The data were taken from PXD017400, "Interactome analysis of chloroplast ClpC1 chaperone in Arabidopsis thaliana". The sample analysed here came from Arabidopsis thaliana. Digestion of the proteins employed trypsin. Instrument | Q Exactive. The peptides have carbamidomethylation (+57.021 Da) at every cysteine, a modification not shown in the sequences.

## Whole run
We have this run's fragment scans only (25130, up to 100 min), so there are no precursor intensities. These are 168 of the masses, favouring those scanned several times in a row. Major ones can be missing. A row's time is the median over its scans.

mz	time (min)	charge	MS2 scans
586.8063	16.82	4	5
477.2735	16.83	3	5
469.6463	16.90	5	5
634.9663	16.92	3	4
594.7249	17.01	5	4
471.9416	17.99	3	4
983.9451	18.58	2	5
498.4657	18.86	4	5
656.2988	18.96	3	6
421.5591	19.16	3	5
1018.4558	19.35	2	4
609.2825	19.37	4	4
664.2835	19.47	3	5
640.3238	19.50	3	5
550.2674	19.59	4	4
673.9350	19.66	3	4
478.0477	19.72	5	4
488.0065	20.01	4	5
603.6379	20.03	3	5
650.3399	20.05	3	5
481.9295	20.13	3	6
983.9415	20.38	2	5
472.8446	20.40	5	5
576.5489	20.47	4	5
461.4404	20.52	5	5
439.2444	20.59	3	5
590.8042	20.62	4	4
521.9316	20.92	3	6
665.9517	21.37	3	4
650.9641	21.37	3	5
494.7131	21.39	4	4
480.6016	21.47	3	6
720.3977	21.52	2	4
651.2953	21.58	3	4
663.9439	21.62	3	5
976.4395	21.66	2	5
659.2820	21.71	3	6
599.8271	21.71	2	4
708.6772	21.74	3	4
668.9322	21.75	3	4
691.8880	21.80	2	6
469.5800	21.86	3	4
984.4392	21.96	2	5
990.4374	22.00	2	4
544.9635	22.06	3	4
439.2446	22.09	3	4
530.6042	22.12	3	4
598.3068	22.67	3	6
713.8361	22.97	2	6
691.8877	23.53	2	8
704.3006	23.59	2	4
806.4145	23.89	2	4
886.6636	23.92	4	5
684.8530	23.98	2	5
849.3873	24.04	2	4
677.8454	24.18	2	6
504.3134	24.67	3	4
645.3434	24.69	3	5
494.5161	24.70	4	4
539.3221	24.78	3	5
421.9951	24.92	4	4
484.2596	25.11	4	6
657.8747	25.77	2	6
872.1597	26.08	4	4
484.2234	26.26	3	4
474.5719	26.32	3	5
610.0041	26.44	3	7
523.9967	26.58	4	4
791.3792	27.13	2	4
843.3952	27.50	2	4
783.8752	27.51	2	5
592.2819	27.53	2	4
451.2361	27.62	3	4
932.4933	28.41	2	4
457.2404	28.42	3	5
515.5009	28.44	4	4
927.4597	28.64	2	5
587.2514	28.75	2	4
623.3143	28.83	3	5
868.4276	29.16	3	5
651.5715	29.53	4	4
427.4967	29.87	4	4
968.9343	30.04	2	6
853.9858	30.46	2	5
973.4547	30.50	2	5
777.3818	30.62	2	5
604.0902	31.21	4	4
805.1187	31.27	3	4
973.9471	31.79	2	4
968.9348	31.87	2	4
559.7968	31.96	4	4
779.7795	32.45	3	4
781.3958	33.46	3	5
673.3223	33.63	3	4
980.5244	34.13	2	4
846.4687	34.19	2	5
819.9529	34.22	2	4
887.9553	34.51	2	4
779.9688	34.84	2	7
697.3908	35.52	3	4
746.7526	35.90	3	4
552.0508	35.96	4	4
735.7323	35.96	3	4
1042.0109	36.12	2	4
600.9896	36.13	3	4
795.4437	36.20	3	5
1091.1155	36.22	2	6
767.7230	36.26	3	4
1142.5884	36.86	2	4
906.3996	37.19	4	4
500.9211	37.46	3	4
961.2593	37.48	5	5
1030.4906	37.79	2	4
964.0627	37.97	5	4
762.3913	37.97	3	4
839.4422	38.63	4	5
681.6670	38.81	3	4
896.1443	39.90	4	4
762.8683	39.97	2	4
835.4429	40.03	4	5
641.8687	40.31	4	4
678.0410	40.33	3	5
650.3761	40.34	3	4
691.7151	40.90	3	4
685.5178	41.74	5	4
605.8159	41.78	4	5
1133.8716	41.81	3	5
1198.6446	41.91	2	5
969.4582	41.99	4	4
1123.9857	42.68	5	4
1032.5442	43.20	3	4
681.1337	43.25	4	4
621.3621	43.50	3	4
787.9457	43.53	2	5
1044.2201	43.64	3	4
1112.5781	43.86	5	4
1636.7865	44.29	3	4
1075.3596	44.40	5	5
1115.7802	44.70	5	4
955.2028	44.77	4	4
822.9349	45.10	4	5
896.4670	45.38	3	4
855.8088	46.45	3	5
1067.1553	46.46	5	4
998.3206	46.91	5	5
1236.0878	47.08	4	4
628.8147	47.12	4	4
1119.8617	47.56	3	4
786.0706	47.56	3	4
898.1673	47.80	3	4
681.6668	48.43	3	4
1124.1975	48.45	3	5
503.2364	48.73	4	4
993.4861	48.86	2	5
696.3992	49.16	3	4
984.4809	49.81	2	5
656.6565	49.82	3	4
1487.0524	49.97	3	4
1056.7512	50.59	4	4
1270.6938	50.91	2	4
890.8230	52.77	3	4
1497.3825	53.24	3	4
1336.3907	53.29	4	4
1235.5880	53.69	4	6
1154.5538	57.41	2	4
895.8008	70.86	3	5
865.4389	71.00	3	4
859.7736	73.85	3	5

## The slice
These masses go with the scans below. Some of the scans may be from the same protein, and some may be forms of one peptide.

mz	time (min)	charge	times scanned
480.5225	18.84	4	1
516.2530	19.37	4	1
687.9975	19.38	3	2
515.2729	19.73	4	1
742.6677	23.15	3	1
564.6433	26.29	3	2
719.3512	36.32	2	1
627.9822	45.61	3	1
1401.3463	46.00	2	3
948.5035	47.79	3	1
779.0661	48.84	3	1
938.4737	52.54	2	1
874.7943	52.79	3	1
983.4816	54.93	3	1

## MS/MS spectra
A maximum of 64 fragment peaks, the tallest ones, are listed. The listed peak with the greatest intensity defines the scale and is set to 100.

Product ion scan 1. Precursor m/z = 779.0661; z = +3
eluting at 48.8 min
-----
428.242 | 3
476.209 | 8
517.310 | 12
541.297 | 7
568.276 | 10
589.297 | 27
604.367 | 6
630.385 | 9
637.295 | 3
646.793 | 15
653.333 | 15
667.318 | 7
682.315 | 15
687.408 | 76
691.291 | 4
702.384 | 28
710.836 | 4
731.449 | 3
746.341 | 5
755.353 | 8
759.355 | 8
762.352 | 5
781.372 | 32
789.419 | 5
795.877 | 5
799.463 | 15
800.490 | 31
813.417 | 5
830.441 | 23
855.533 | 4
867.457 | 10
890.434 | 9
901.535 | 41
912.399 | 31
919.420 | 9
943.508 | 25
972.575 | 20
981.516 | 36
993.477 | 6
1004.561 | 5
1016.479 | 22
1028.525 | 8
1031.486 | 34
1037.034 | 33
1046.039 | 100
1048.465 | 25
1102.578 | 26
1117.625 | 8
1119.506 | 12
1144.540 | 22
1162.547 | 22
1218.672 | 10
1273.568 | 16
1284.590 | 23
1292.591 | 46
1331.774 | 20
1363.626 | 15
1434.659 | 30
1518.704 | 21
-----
Top hit: MLEDIEREFEAATIGLEQLK - 0.99
Source protein: TSK-associating protein 1 (TSA1, F4ICX9)
Labelled peaks:
-----
428.242 | 3 ?
476.209 | 8 ?
517.310 | 12 ?
541.297 | 7 ?
568.276 | 10 ?
589.297 | 27 ?
604.367 | 6 ?
630.385 | 9 y5
637.295 | 3 ?
646.793 | 15 b10²⁺
653.333 | 15 ?
667.318 | 7 ?
682.315 | 15 b11²⁺
687.408 | 76 y6
691.291 | 4 ?
702.384 | 28 ?
710.836 | 4 ?
731.449 | 3 ?
746.341 | 5 ?
755.353 | 8 ?
759.355 | 8 b13-H2O²⁺
762.352 | 5 ?
781.372 | 32 ?
789.419 | 5 ?
795.877 | 5 ?
799.463 | 15 ?
800.490 | 31 y7
813.417 | 5 ?
830.441 | 23 ?
855.533 | 4 ?
867.457 | 10 y15²⁺
890.434 | 9 ?
901.535 | 41 y8
912.399 | 31 ?
919.420 | 9 ?
943.508 | 25 ?
972.575 | 20 y9
981.516 | 36 y17²⁺
993.477 | 6 ?
1004.561 | 5 ?
1016.479 | 22 b8
1028.525 | 8 ?
1031.486 | 34 ?
1037.034 | 33 y18-H2O²⁺
1046.039 | 100 y18²⁺
1048.465 | 25 ?
1102.578 | 26 y19²⁺
1117.625 | 8 ?
1119.506 | 12 ?
1144.540 | 22 ?
1162.547 | 22 ?
1218.672 | 10 ?
1273.568 | 16 ?
1284.590 | 23 ?
1292.591 | 46 b10
1331.774 | 20 ?
1363.626 | 15 b11
1434.659 | 30 b12
1518.704 | 21 ?
-----

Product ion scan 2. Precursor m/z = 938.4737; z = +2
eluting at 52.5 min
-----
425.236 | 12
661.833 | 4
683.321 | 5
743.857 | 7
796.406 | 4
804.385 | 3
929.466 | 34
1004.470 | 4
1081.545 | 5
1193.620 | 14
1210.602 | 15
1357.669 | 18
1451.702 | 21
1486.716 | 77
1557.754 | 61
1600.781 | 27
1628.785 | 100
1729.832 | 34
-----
Top hit: (-17.03)-QSLLEEIEREFEAATK - 0.99
Source protein: TSK-associating protein 1 (TSA1, F4ICX9)
Labelled peaks:
-----
425.236 | 12 b4
661.833 | 4 y11²⁺
683.321 | 5 b6
743.857 | 7 b12²⁺
796.406 | 4 b7
804.385 | 3 ?
929.466 | 34 prec-H2O²⁺
1004.470 | 4 ?
1081.545 | 5 b9
1193.620 | 14 y10
1210.602 | 15 b10
1357.669 | 18 b11
1451.702 | 21 y12
1486.716 | 77 b12
1557.754 | 61 b13
1600.781 | 27 a14
1628.785 | 100 b14
1729.832 | 34 b15
-----

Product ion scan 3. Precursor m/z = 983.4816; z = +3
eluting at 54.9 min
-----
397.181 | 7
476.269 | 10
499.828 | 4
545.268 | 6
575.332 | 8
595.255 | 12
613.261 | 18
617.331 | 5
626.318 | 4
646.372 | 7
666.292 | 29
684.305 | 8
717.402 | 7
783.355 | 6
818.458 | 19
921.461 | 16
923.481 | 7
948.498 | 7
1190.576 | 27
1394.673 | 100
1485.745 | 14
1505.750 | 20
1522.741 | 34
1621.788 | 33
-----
Top hit: (-17.03)-QWVDTAVSTENLVQGFDQETAAVVMAR - 0.99
Source protein: Protein transport protein SEC23 F (SEC23F, Q8VXX0)
Labelled peaks:
-----
397.181 | 7 b3
476.269 | 10 y4
499.828 | 4 ?
545.268 | 6 ?
575.332 | 8 y5
595.255 | 12 b5-H2O
613.261 | 18 b5
617.331 | 5 ?
626.318 | 4 ?
646.372 | 7 y6
666.292 | 29 b6-H2O
684.305 | 8 b6
717.402 | 7 y7
783.355 | 6 b7
818.458 | 19 y8
921.461 | 16 ?
923.481 | 7 ?
948.498 | 7 ?
1190.576 | 27 y11
1394.673 | 100 y13
1485.745 | 14 ?
1505.750 | 20 ?
1522.741 | 34 y14
1621.788 | 33 y15
-----

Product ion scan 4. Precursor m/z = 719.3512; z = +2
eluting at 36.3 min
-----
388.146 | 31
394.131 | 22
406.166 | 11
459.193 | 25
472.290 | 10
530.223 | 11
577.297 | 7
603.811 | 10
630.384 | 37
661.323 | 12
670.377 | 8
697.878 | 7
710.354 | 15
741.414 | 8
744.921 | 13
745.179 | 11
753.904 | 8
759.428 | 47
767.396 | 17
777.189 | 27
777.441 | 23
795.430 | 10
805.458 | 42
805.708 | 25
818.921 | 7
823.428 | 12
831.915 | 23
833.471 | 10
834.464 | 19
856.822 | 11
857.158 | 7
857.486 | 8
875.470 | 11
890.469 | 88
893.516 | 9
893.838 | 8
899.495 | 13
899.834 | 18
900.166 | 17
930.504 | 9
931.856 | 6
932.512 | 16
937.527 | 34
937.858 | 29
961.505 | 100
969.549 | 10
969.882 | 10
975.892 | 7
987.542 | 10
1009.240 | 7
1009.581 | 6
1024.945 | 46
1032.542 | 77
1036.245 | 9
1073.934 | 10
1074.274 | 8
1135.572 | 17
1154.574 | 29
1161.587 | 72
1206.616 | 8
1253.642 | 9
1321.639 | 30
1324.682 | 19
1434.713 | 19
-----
Top hit: EFEAAMEGIEALK - 0.99
Source protein: TSK-associating protein 1 (TSA1, F4ICX9)
Labelled peaks:
-----
388.146 | 31 ?
394.131 | 22 ?
406.166 | 11 b3
459.193 | 25 b4-H2O
472.290 | 10 ?
530.223 | 11 b5-H2O
577.297 | 7 ?
603.811 | 10 ?
630.384 | 37 y6
661.323 | 12 ?
670.377 | 8 ?
697.878 | 7 ?
710.354 | 15 prec-H2O²⁺
741.414 | 8 y7-H2O
744.921 | 13 ?
745.179 | 11 ?
753.904 | 8 ?
759.428 | 47 y7
767.396 | 17 ?
777.189 | 27 ?
777.441 | 23 ?
795.430 | 10 ?
805.458 | 42 ?
805.708 | 25 ?
818.921 | 7 ?
823.428 | 12 ?
831.915 | 23 ?
833.471 | 10 ?
834.464 | 19 ?
856.822 | 11 ?
857.158 | 7 ?
857.486 | 8 ?
875.470 | 11 ?
890.469 | 88 y8
893.516 | 9 ?
893.838 | 8 ?
899.495 | 13 ?
899.834 | 18 ?
900.166 | 17 ?
930.504 | 9 ?
931.856 | 6 ?
932.512 | 16 ?
937.527 | 34 ?
937.858 | 29 ?
961.505 | 100 y9
969.549 | 10 ?
969.882 | 10 ?
975.892 | 7 ?
987.542 | 10 ?
1009.240 | 7 ?
1009.581 | 6 ?
1024.945 | 46 ?
1032.542 | 77 y10
1036.245 | 9 ?
1073.934 | 10 ?
1074.274 | 8 ?
1135.572 | 17 ?
1154.574 | 29 ?
1161.587 | 72 y11
1206.616 | 8 ?
1253.642 | 9 ?
1321.639 | 30 ?
1324.682 | 19 ?
1434.713 | 19 ?
-----

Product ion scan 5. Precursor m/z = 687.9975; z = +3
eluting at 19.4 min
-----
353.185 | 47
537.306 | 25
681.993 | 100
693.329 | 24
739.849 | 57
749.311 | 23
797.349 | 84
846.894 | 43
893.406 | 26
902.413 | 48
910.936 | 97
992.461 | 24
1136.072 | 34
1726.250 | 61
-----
Top hit: QLQVDDSTEDKEHFTAAK - 0.90
Source protein: TSK-associating protein 1 (TSA1, F4ICX9)
Labelled peaks:
-----
353.185 | 47 b3-NH3
537.306 | 25 y5
681.993 | 100 prec-H2O³⁺
693.329 | 24 ?
739.849 | 57 y13²⁺
749.311 | 23 ?
797.349 | 84 y14²⁺
846.894 | 43 y15²⁺
893.406 | 26 ?
902.413 | 48 y16-NH3²⁺
910.936 | 97 y16²⁺
992.461 | 24 ?
1136.072 | 34 ?
1726.250 | 61 ?
-----

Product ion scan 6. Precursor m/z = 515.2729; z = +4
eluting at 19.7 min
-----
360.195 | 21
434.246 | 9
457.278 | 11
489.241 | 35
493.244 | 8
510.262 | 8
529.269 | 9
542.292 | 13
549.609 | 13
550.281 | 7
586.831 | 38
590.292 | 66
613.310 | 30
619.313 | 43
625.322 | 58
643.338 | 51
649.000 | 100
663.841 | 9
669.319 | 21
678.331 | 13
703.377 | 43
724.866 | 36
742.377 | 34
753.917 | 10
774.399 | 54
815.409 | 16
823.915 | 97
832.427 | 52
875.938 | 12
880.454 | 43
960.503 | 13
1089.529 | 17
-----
Top hit: IANLYKEHEKELTEANR - 0.99
Source protein: Putative GTP diphosphokinase RSH1, chloroplastic (RSH1, F4JHA2)
Labelled peaks:
-----
360.195 | 21 y3
434.246 | 9 ?
457.278 | 11 ?
489.241 | 35 y4
493.244 | 8 ?
510.262 | 8 ?
529.269 | 9 ?
542.292 | 13 ?
549.609 | 13 y13³⁺
550.281 | 7 ?
586.831 | 38 ?
590.292 | 66 y5
613.310 | 30 ?
619.313 | 43 ?
625.322 | 58 y15³⁺
643.338 | 51 ?
649.000 | 100 y16³⁺
663.841 | 9 ?
669.319 | 21 y11-H2O²⁺
678.331 | 13 y11²⁺
703.377 | 43 y6
724.866 | 36 ?
742.377 | 34 y12²⁺
753.917 | 10 ?
774.399 | 54 ?
815.409 | 16 y13-NH3²⁺
823.915 | 97 y13²⁺
832.427 | 52 y7
875.938 | 12 ?
880.454 | 43 y14²⁺
960.503 | 13 y8
1089.529 | 17 ?
-----

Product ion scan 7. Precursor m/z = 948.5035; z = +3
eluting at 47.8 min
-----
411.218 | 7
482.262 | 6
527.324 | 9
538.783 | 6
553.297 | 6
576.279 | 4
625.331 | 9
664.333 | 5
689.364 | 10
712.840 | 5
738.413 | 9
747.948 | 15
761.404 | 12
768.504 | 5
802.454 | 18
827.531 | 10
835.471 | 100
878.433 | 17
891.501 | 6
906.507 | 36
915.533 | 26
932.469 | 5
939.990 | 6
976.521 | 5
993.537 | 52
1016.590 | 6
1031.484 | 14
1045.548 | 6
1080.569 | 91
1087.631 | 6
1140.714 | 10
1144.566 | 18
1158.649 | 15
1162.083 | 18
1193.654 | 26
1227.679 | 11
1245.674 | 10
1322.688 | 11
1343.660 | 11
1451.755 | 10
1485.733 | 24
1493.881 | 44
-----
Top hit: KDFGQILITAASFEELSSAPISYISR - 0.99
Source protein: TSK-associating protein 1 (TSA1, F4ICX9)
Labelled peaks:
-----
411.218 | 7 ?
482.262 | 6 ?
527.324 | 9 ?
538.783 | 6 ?
553.297 | 6 ?
576.279 | 4 b5
625.331 | 9 y5
664.333 | 5 ?
689.364 | 10 b6
712.840 | 5 ?
738.413 | 9 y6
747.948 | 15 ?
761.404 | 12 b14²⁺
768.504 | 5 ?
802.454 | 18 b7
827.531 | 10 ?
835.471 | 100 y7
878.433 | 17 ?
891.501 | 6 ?
906.507 | 36 y8
915.533 | 26 b8
932.469 | 5 ?
939.990 | 6 ?
976.521 | 5 y9-NH3
993.537 | 52 y9
1016.590 | 6 b9
1031.484 | 14 ?
1045.548 | 6 ?
1080.569 | 91 y10
1087.631 | 6 b10
1140.714 | 10 ?
1144.566 | 18 ?
1158.649 | 15 b11
1162.083 | 18 ?
1193.654 | 26 y11
1227.679 | 11 b12-H2O
1245.674 | 10 b12
1322.688 | 11 y12
1343.660 | 11 ?
1451.755 | 10 y13
1485.733 | 24 ?
1493.881 | 44 ?
-----

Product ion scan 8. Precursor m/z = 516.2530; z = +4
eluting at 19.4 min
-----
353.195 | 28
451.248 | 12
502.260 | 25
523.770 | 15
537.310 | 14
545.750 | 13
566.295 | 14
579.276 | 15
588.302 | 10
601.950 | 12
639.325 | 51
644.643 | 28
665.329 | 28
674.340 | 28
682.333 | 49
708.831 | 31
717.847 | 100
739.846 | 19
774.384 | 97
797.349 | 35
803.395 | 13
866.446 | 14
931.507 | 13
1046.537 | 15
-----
Top hit: QLQVDDSTEDKEHFTAAK - 0.90
Source protein: TSK-associating protein 1 (TSA1, F4ICX9)
Labelled peaks:
-----
353.195 | 28 ?
451.248 | 12 ?
502.260 | 25 ?
523.770 | 15 y9²⁺
537.310 | 14 y5
545.750 | 13 ?
566.295 | 14 b5-H2O
579.276 | 15 ?
588.302 | 10 ?
601.950 | 12 ?
639.325 | 51 ?
644.643 | 28 ?
665.329 | 28 ?
674.340 | 28 ?
682.333 | 49 y12²⁺
708.831 | 31 ?
717.847 | 100 ?
739.846 | 19 y13²⁺
774.384 | 97 ?
797.349 | 35 ?
803.395 | 13 ?
866.446 | 14 ?
931.507 | 13 y8
1046.537 | 15 y9
-----

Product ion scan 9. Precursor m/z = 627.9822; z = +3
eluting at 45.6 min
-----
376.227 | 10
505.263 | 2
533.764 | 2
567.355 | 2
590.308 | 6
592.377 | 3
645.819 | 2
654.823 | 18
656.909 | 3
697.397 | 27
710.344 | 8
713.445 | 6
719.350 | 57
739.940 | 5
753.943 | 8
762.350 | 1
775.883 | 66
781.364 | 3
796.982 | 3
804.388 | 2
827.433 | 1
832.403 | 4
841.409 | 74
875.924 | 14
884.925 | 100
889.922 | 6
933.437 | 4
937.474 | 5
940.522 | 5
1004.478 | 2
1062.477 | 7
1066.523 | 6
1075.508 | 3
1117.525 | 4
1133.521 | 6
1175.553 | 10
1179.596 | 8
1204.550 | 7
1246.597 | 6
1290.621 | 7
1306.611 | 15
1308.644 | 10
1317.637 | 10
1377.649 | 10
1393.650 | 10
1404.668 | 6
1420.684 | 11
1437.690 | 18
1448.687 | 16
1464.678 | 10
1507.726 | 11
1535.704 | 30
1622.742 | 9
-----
Top hit: LSMLEEIEREFEAASK - 0.99
Source protein: TSK-associating protein 1 (TSA1, F4ICX9)
Labelled peaks:
-----
376.227 | 10 ?
505.263 | 2 y5
533.764 | 2 y9²⁺
567.355 | 2 ?
590.308 | 6 y10²⁺
592.377 | 3 ?
645.819 | 2 y11-H2O²⁺
654.823 | 18 y11²⁺
656.909 | 3 ?
697.397 | 27 ?
710.344 | 8 y12-H2O²⁺
713.445 | 6 ?
719.350 | 57 y12²⁺
739.940 | 5 ?
753.943 | 8 ?
762.350 | 1 ?
775.883 | 66 y13²⁺
781.364 | 3 y7
796.982 | 3 ?
804.388 | 2 ?
827.433 | 1 ?
832.403 | 4 y14-H2O²⁺
841.409 | 74 y14²⁺
875.924 | 14 y15-H2O²⁺
884.925 | 100 y15²⁺
889.922 | 6 ?
933.437 | 4 ?
937.474 | 5 y8
940.522 | 5 ?
1004.478 | 2 ?
1062.477 | 7 ?
1066.523 | 6 y9
1075.508 | 3 ?
1117.525 | 4 ?
1133.521 | 6 ?
1175.553 | 10 ?
1179.596 | 8 y10
1204.550 | 7 ?
1246.597 | 6 ?
1290.621 | 7 y11-H2O
1306.611 | 15 ?
1308.644 | 10 y11
1317.637 | 10 ?
1377.649 | 10 b11
1393.650 | 10 ?
1404.668 | 6 ?
1420.684 | 11 y12-NH3
1437.690 | 18 y12
1448.687 | 16 ?
1464.678 | 10 ?
1507.726 | 11 ?
1535.704 | 30 ?
1622.742 | 9 ?
-----

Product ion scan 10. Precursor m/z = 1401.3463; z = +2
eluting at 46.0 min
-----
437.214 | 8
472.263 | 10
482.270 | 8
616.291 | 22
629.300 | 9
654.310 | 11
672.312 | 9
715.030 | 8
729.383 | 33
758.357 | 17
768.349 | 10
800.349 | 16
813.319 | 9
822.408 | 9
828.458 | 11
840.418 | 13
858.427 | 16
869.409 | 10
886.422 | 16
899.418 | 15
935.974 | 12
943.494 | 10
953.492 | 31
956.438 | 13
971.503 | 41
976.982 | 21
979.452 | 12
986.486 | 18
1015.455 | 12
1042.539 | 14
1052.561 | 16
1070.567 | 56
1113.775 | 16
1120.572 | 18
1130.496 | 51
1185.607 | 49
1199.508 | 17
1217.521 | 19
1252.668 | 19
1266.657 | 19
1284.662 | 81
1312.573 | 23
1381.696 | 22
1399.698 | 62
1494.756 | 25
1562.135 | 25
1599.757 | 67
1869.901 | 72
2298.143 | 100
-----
Top hit: no peptide assigned

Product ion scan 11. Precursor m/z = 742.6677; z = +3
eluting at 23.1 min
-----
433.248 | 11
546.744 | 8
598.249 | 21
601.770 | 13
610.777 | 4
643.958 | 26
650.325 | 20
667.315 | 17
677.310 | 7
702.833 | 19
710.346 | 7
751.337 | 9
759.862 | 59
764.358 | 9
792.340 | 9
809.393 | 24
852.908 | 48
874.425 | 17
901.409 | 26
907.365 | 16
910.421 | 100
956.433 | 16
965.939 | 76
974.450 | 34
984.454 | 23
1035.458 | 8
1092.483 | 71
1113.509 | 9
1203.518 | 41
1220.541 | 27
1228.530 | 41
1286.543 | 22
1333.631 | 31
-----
Top hit: DYQDSVNALQGKDDEDQSAK - 0.99
Source protein: TSK-associating protein 1 (TSA1, F4ICX9)
Labelled peaks:
-----
433.248 | 11 y4
546.744 | 8 y10²⁺
598.249 | 21 ?
601.770 | 13 y11-H2O²⁺
610.777 | 4 y11²⁺
643.958 | 26 ?
650.325 | 20 ?
667.315 | 17 y12²⁺
677.310 | 7 y6
702.833 | 19 y13²⁺
710.346 | 7 ?
751.337 | 9 y14-NH3²⁺
759.862 | 59 y14²⁺
764.358 | 9 ?
792.340 | 9 y7
809.393 | 24 y15²⁺
852.908 | 48 y16²⁺
874.425 | 17 ?
901.409 | 26 y17-H2O²⁺
907.365 | 16 y8
910.421 | 100 y17²⁺
956.433 | 16 ?
965.939 | 76 y18-NH3²⁺
974.450 | 34 y18²⁺
984.454 | 23 ?
1035.458 | 8 y9
1092.483 | 71 y10
1113.509 | 9 ?
1203.518 | 41 y11-NH3
1220.541 | 27 y11
1228.530 | 41 ?
1286.543 | 22 ?
1333.631 | 31 y12
-----

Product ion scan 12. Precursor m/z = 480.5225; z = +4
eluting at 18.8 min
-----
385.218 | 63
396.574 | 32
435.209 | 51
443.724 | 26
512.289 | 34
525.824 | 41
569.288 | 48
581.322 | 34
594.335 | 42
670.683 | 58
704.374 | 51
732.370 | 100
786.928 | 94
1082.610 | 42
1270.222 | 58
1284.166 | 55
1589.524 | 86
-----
Top hit: IRDPSYHVTLRPHISK - 0.90
Source protein: Phosphoenolpyruvate carboxylase 1 (PPC1, Q9MAH0)
Labelled peaks:
-----
385.218 | 63 b3
396.574 | 32 y10³⁺
435.209 | 51 b7²⁺
443.724 | 26 ?
512.289 | 34 y13³⁺
525.824 | 41 y9²⁺
569.288 | 48 ?
581.322 | 34 ?
594.335 | 42 ?
670.683 | 58 ?
704.374 | 51 a6
732.370 | 100 b6
786.928 | 94 b13²⁺
1082.610 | 42 ?
1270.222 | 58 ?
1284.166 | 55 ?
1589.524 | 86 ?
-----

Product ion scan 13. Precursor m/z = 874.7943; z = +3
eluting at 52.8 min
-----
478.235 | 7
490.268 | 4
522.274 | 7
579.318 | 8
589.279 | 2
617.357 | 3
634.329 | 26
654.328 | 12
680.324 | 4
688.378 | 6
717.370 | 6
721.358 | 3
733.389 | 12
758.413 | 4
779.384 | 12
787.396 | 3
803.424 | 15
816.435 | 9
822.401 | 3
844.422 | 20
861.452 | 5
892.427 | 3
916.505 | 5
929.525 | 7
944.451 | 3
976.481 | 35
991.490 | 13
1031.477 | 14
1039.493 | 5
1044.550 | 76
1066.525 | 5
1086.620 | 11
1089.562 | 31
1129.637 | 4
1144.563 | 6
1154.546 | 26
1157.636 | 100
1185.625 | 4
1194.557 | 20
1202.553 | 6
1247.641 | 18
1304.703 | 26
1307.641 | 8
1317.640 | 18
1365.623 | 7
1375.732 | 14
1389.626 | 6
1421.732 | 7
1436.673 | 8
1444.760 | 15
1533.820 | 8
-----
Top hit: (-17.03)-QLVAQGHVLDLFASALDQVGVAEMK - 0.99
Source protein: Protein transport protein SEC23 F (SEC23F, Q8VXX0)
Labelled peaks:
-----
478.235 | 7 y4
490.268 | 4 ?
522.274 | 7 ?
579.318 | 8 b11²⁺
589.279 | 2 ?
617.357 | 3 ?
634.329 | 26 y6
654.328 | 12 ?
680.324 | 4 ?
688.378 | 6 b13²⁺
717.370 | 6 b7
721.358 | 3 ?
733.389 | 12 y7
758.413 | 4 b15-H2O²⁺
779.384 | 12 ?
787.396 | 3 ?
803.424 | 15 ?
816.435 | 9 b8
822.401 | 3 ?
844.422 | 20 y8-NH3
861.452 | 5 y8
892.427 | 3 ?
916.505 | 5 ?
929.525 | 7 b9
944.451 | 3 ?
976.481 | 35 y9
991.490 | 13 ?
1031.477 | 14 ?
1039.493 | 5 ?
1044.550 | 76 b10
1066.525 | 5 ?
1086.620 | 11 ?
1089.562 | 31 y10
1129.637 | 4 a11
1144.563 | 6 ?
1154.546 | 26 ?
1157.636 | 100 b11
1185.625 | 4 ?
1194.557 | 20 ?
1202.553 | 6 ?
1247.641 | 18 y12
1304.703 | 26 b12
1307.641 | 8 ?
1317.640 | 18 ?
1365.623 | 7 ?
1375.732 | 14 b13
1389.626 | 6 ?
1421.732 | 7 ?
1436.673 | 8 ?
1444.760 | 15 b14-H2O
1533.820 | 8 b15
-----

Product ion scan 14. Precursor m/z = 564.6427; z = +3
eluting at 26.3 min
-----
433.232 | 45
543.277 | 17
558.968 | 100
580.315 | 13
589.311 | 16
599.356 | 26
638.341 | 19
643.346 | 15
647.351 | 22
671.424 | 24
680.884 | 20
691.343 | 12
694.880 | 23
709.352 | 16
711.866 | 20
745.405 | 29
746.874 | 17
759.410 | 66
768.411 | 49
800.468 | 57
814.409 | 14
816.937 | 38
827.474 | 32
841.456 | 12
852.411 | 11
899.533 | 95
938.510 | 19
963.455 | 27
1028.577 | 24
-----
Top hit: RIESLIDREYLER - 0.99
Source protein: Cullin-4 (CUL4, Q8LGH4)
Labelled peaks:
-----
433.232 | 45 y6²⁺
543.277 | 17 ?
558.968 | 100 prec-NH3³⁺
580.315 | 13 y4
589.311 | 16 ?
599.356 | 26 b5
638.341 | 19 b10²⁺
643.346 | 15 ?
647.351 | 22 y10²⁺
671.424 | 24 ?
680.884 | 20 ?
691.343 | 12 y5-H2O
694.880 | 23 b11²⁺
709.352 | 16 y5
711.866 | 20 y11²⁺
745.405 | 29 ?
746.874 | 17 ?
759.410 | 66 b12²⁺
768.411 | 49 y12²⁺
800.468 | 57 ?
814.409 | 14 ?
816.937 | 38 ?
827.474 | 32 b7
841.456 | 12 ?
852.411 | 11 ?
899.533 | 95 ?
938.510 | 19 ?
963.455 | 27 y7-NH3
1028.577 | 24 ?
-----

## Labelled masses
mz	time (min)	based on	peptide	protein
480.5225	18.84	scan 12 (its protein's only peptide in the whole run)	IRDPSYHVTLRPHISK	PPC1 (rests on one peptide)
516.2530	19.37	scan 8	QLQVDDSTEDKEHFTAAK	TSA1
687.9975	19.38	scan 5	QLQVDDSTEDKEHFTAAK	TSA1
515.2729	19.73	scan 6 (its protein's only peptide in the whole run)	IANLYKEHEKELTEANR	RSH1 (rests on one peptide)
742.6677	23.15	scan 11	DYQDSVNALQGKDDEDQSAK	TSA1
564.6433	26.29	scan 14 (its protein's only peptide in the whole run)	RIESLIDREYLER	CUL4 (rests on one peptide)
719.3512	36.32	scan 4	EFEAAMEGIEALK	TSA1
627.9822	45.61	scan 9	LSMLEEIEREFEAASK	TSA1
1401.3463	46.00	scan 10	unknown	-
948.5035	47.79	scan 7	KDFGQILITAASFEELSSAPISYISR	TSA1
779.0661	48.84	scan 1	MLEDIEREFEAATIGLEQLK	TSA1
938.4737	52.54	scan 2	(-17.03)-QSLLEEIEREFEAATK	TSA1
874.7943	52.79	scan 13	(-17.03)-QLVAQGHVLDLFASALDQVGVAEMK	SEC23F
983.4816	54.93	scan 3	(-17.03)-QWVDTAVSTENLVQGFDQETAAVVMAR	SEC23F

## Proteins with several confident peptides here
- Scans 1, 2, 4, 5, 7, 8, 9 and 11: 7 peptides of TSK-associating protein 1 (TSA1, F4ICX9). These scans cover residues 45-64, 181-196, 229-241, 259-274, 317-334, 375-394 and 597-622 of its 759 residues.
- Scans 3 and 13: 2 peptides of Protein transport protein SEC23 F (SEC23F, Q8VXX0). These scans cover residues 347-371 and 512-538 of its 772 residues.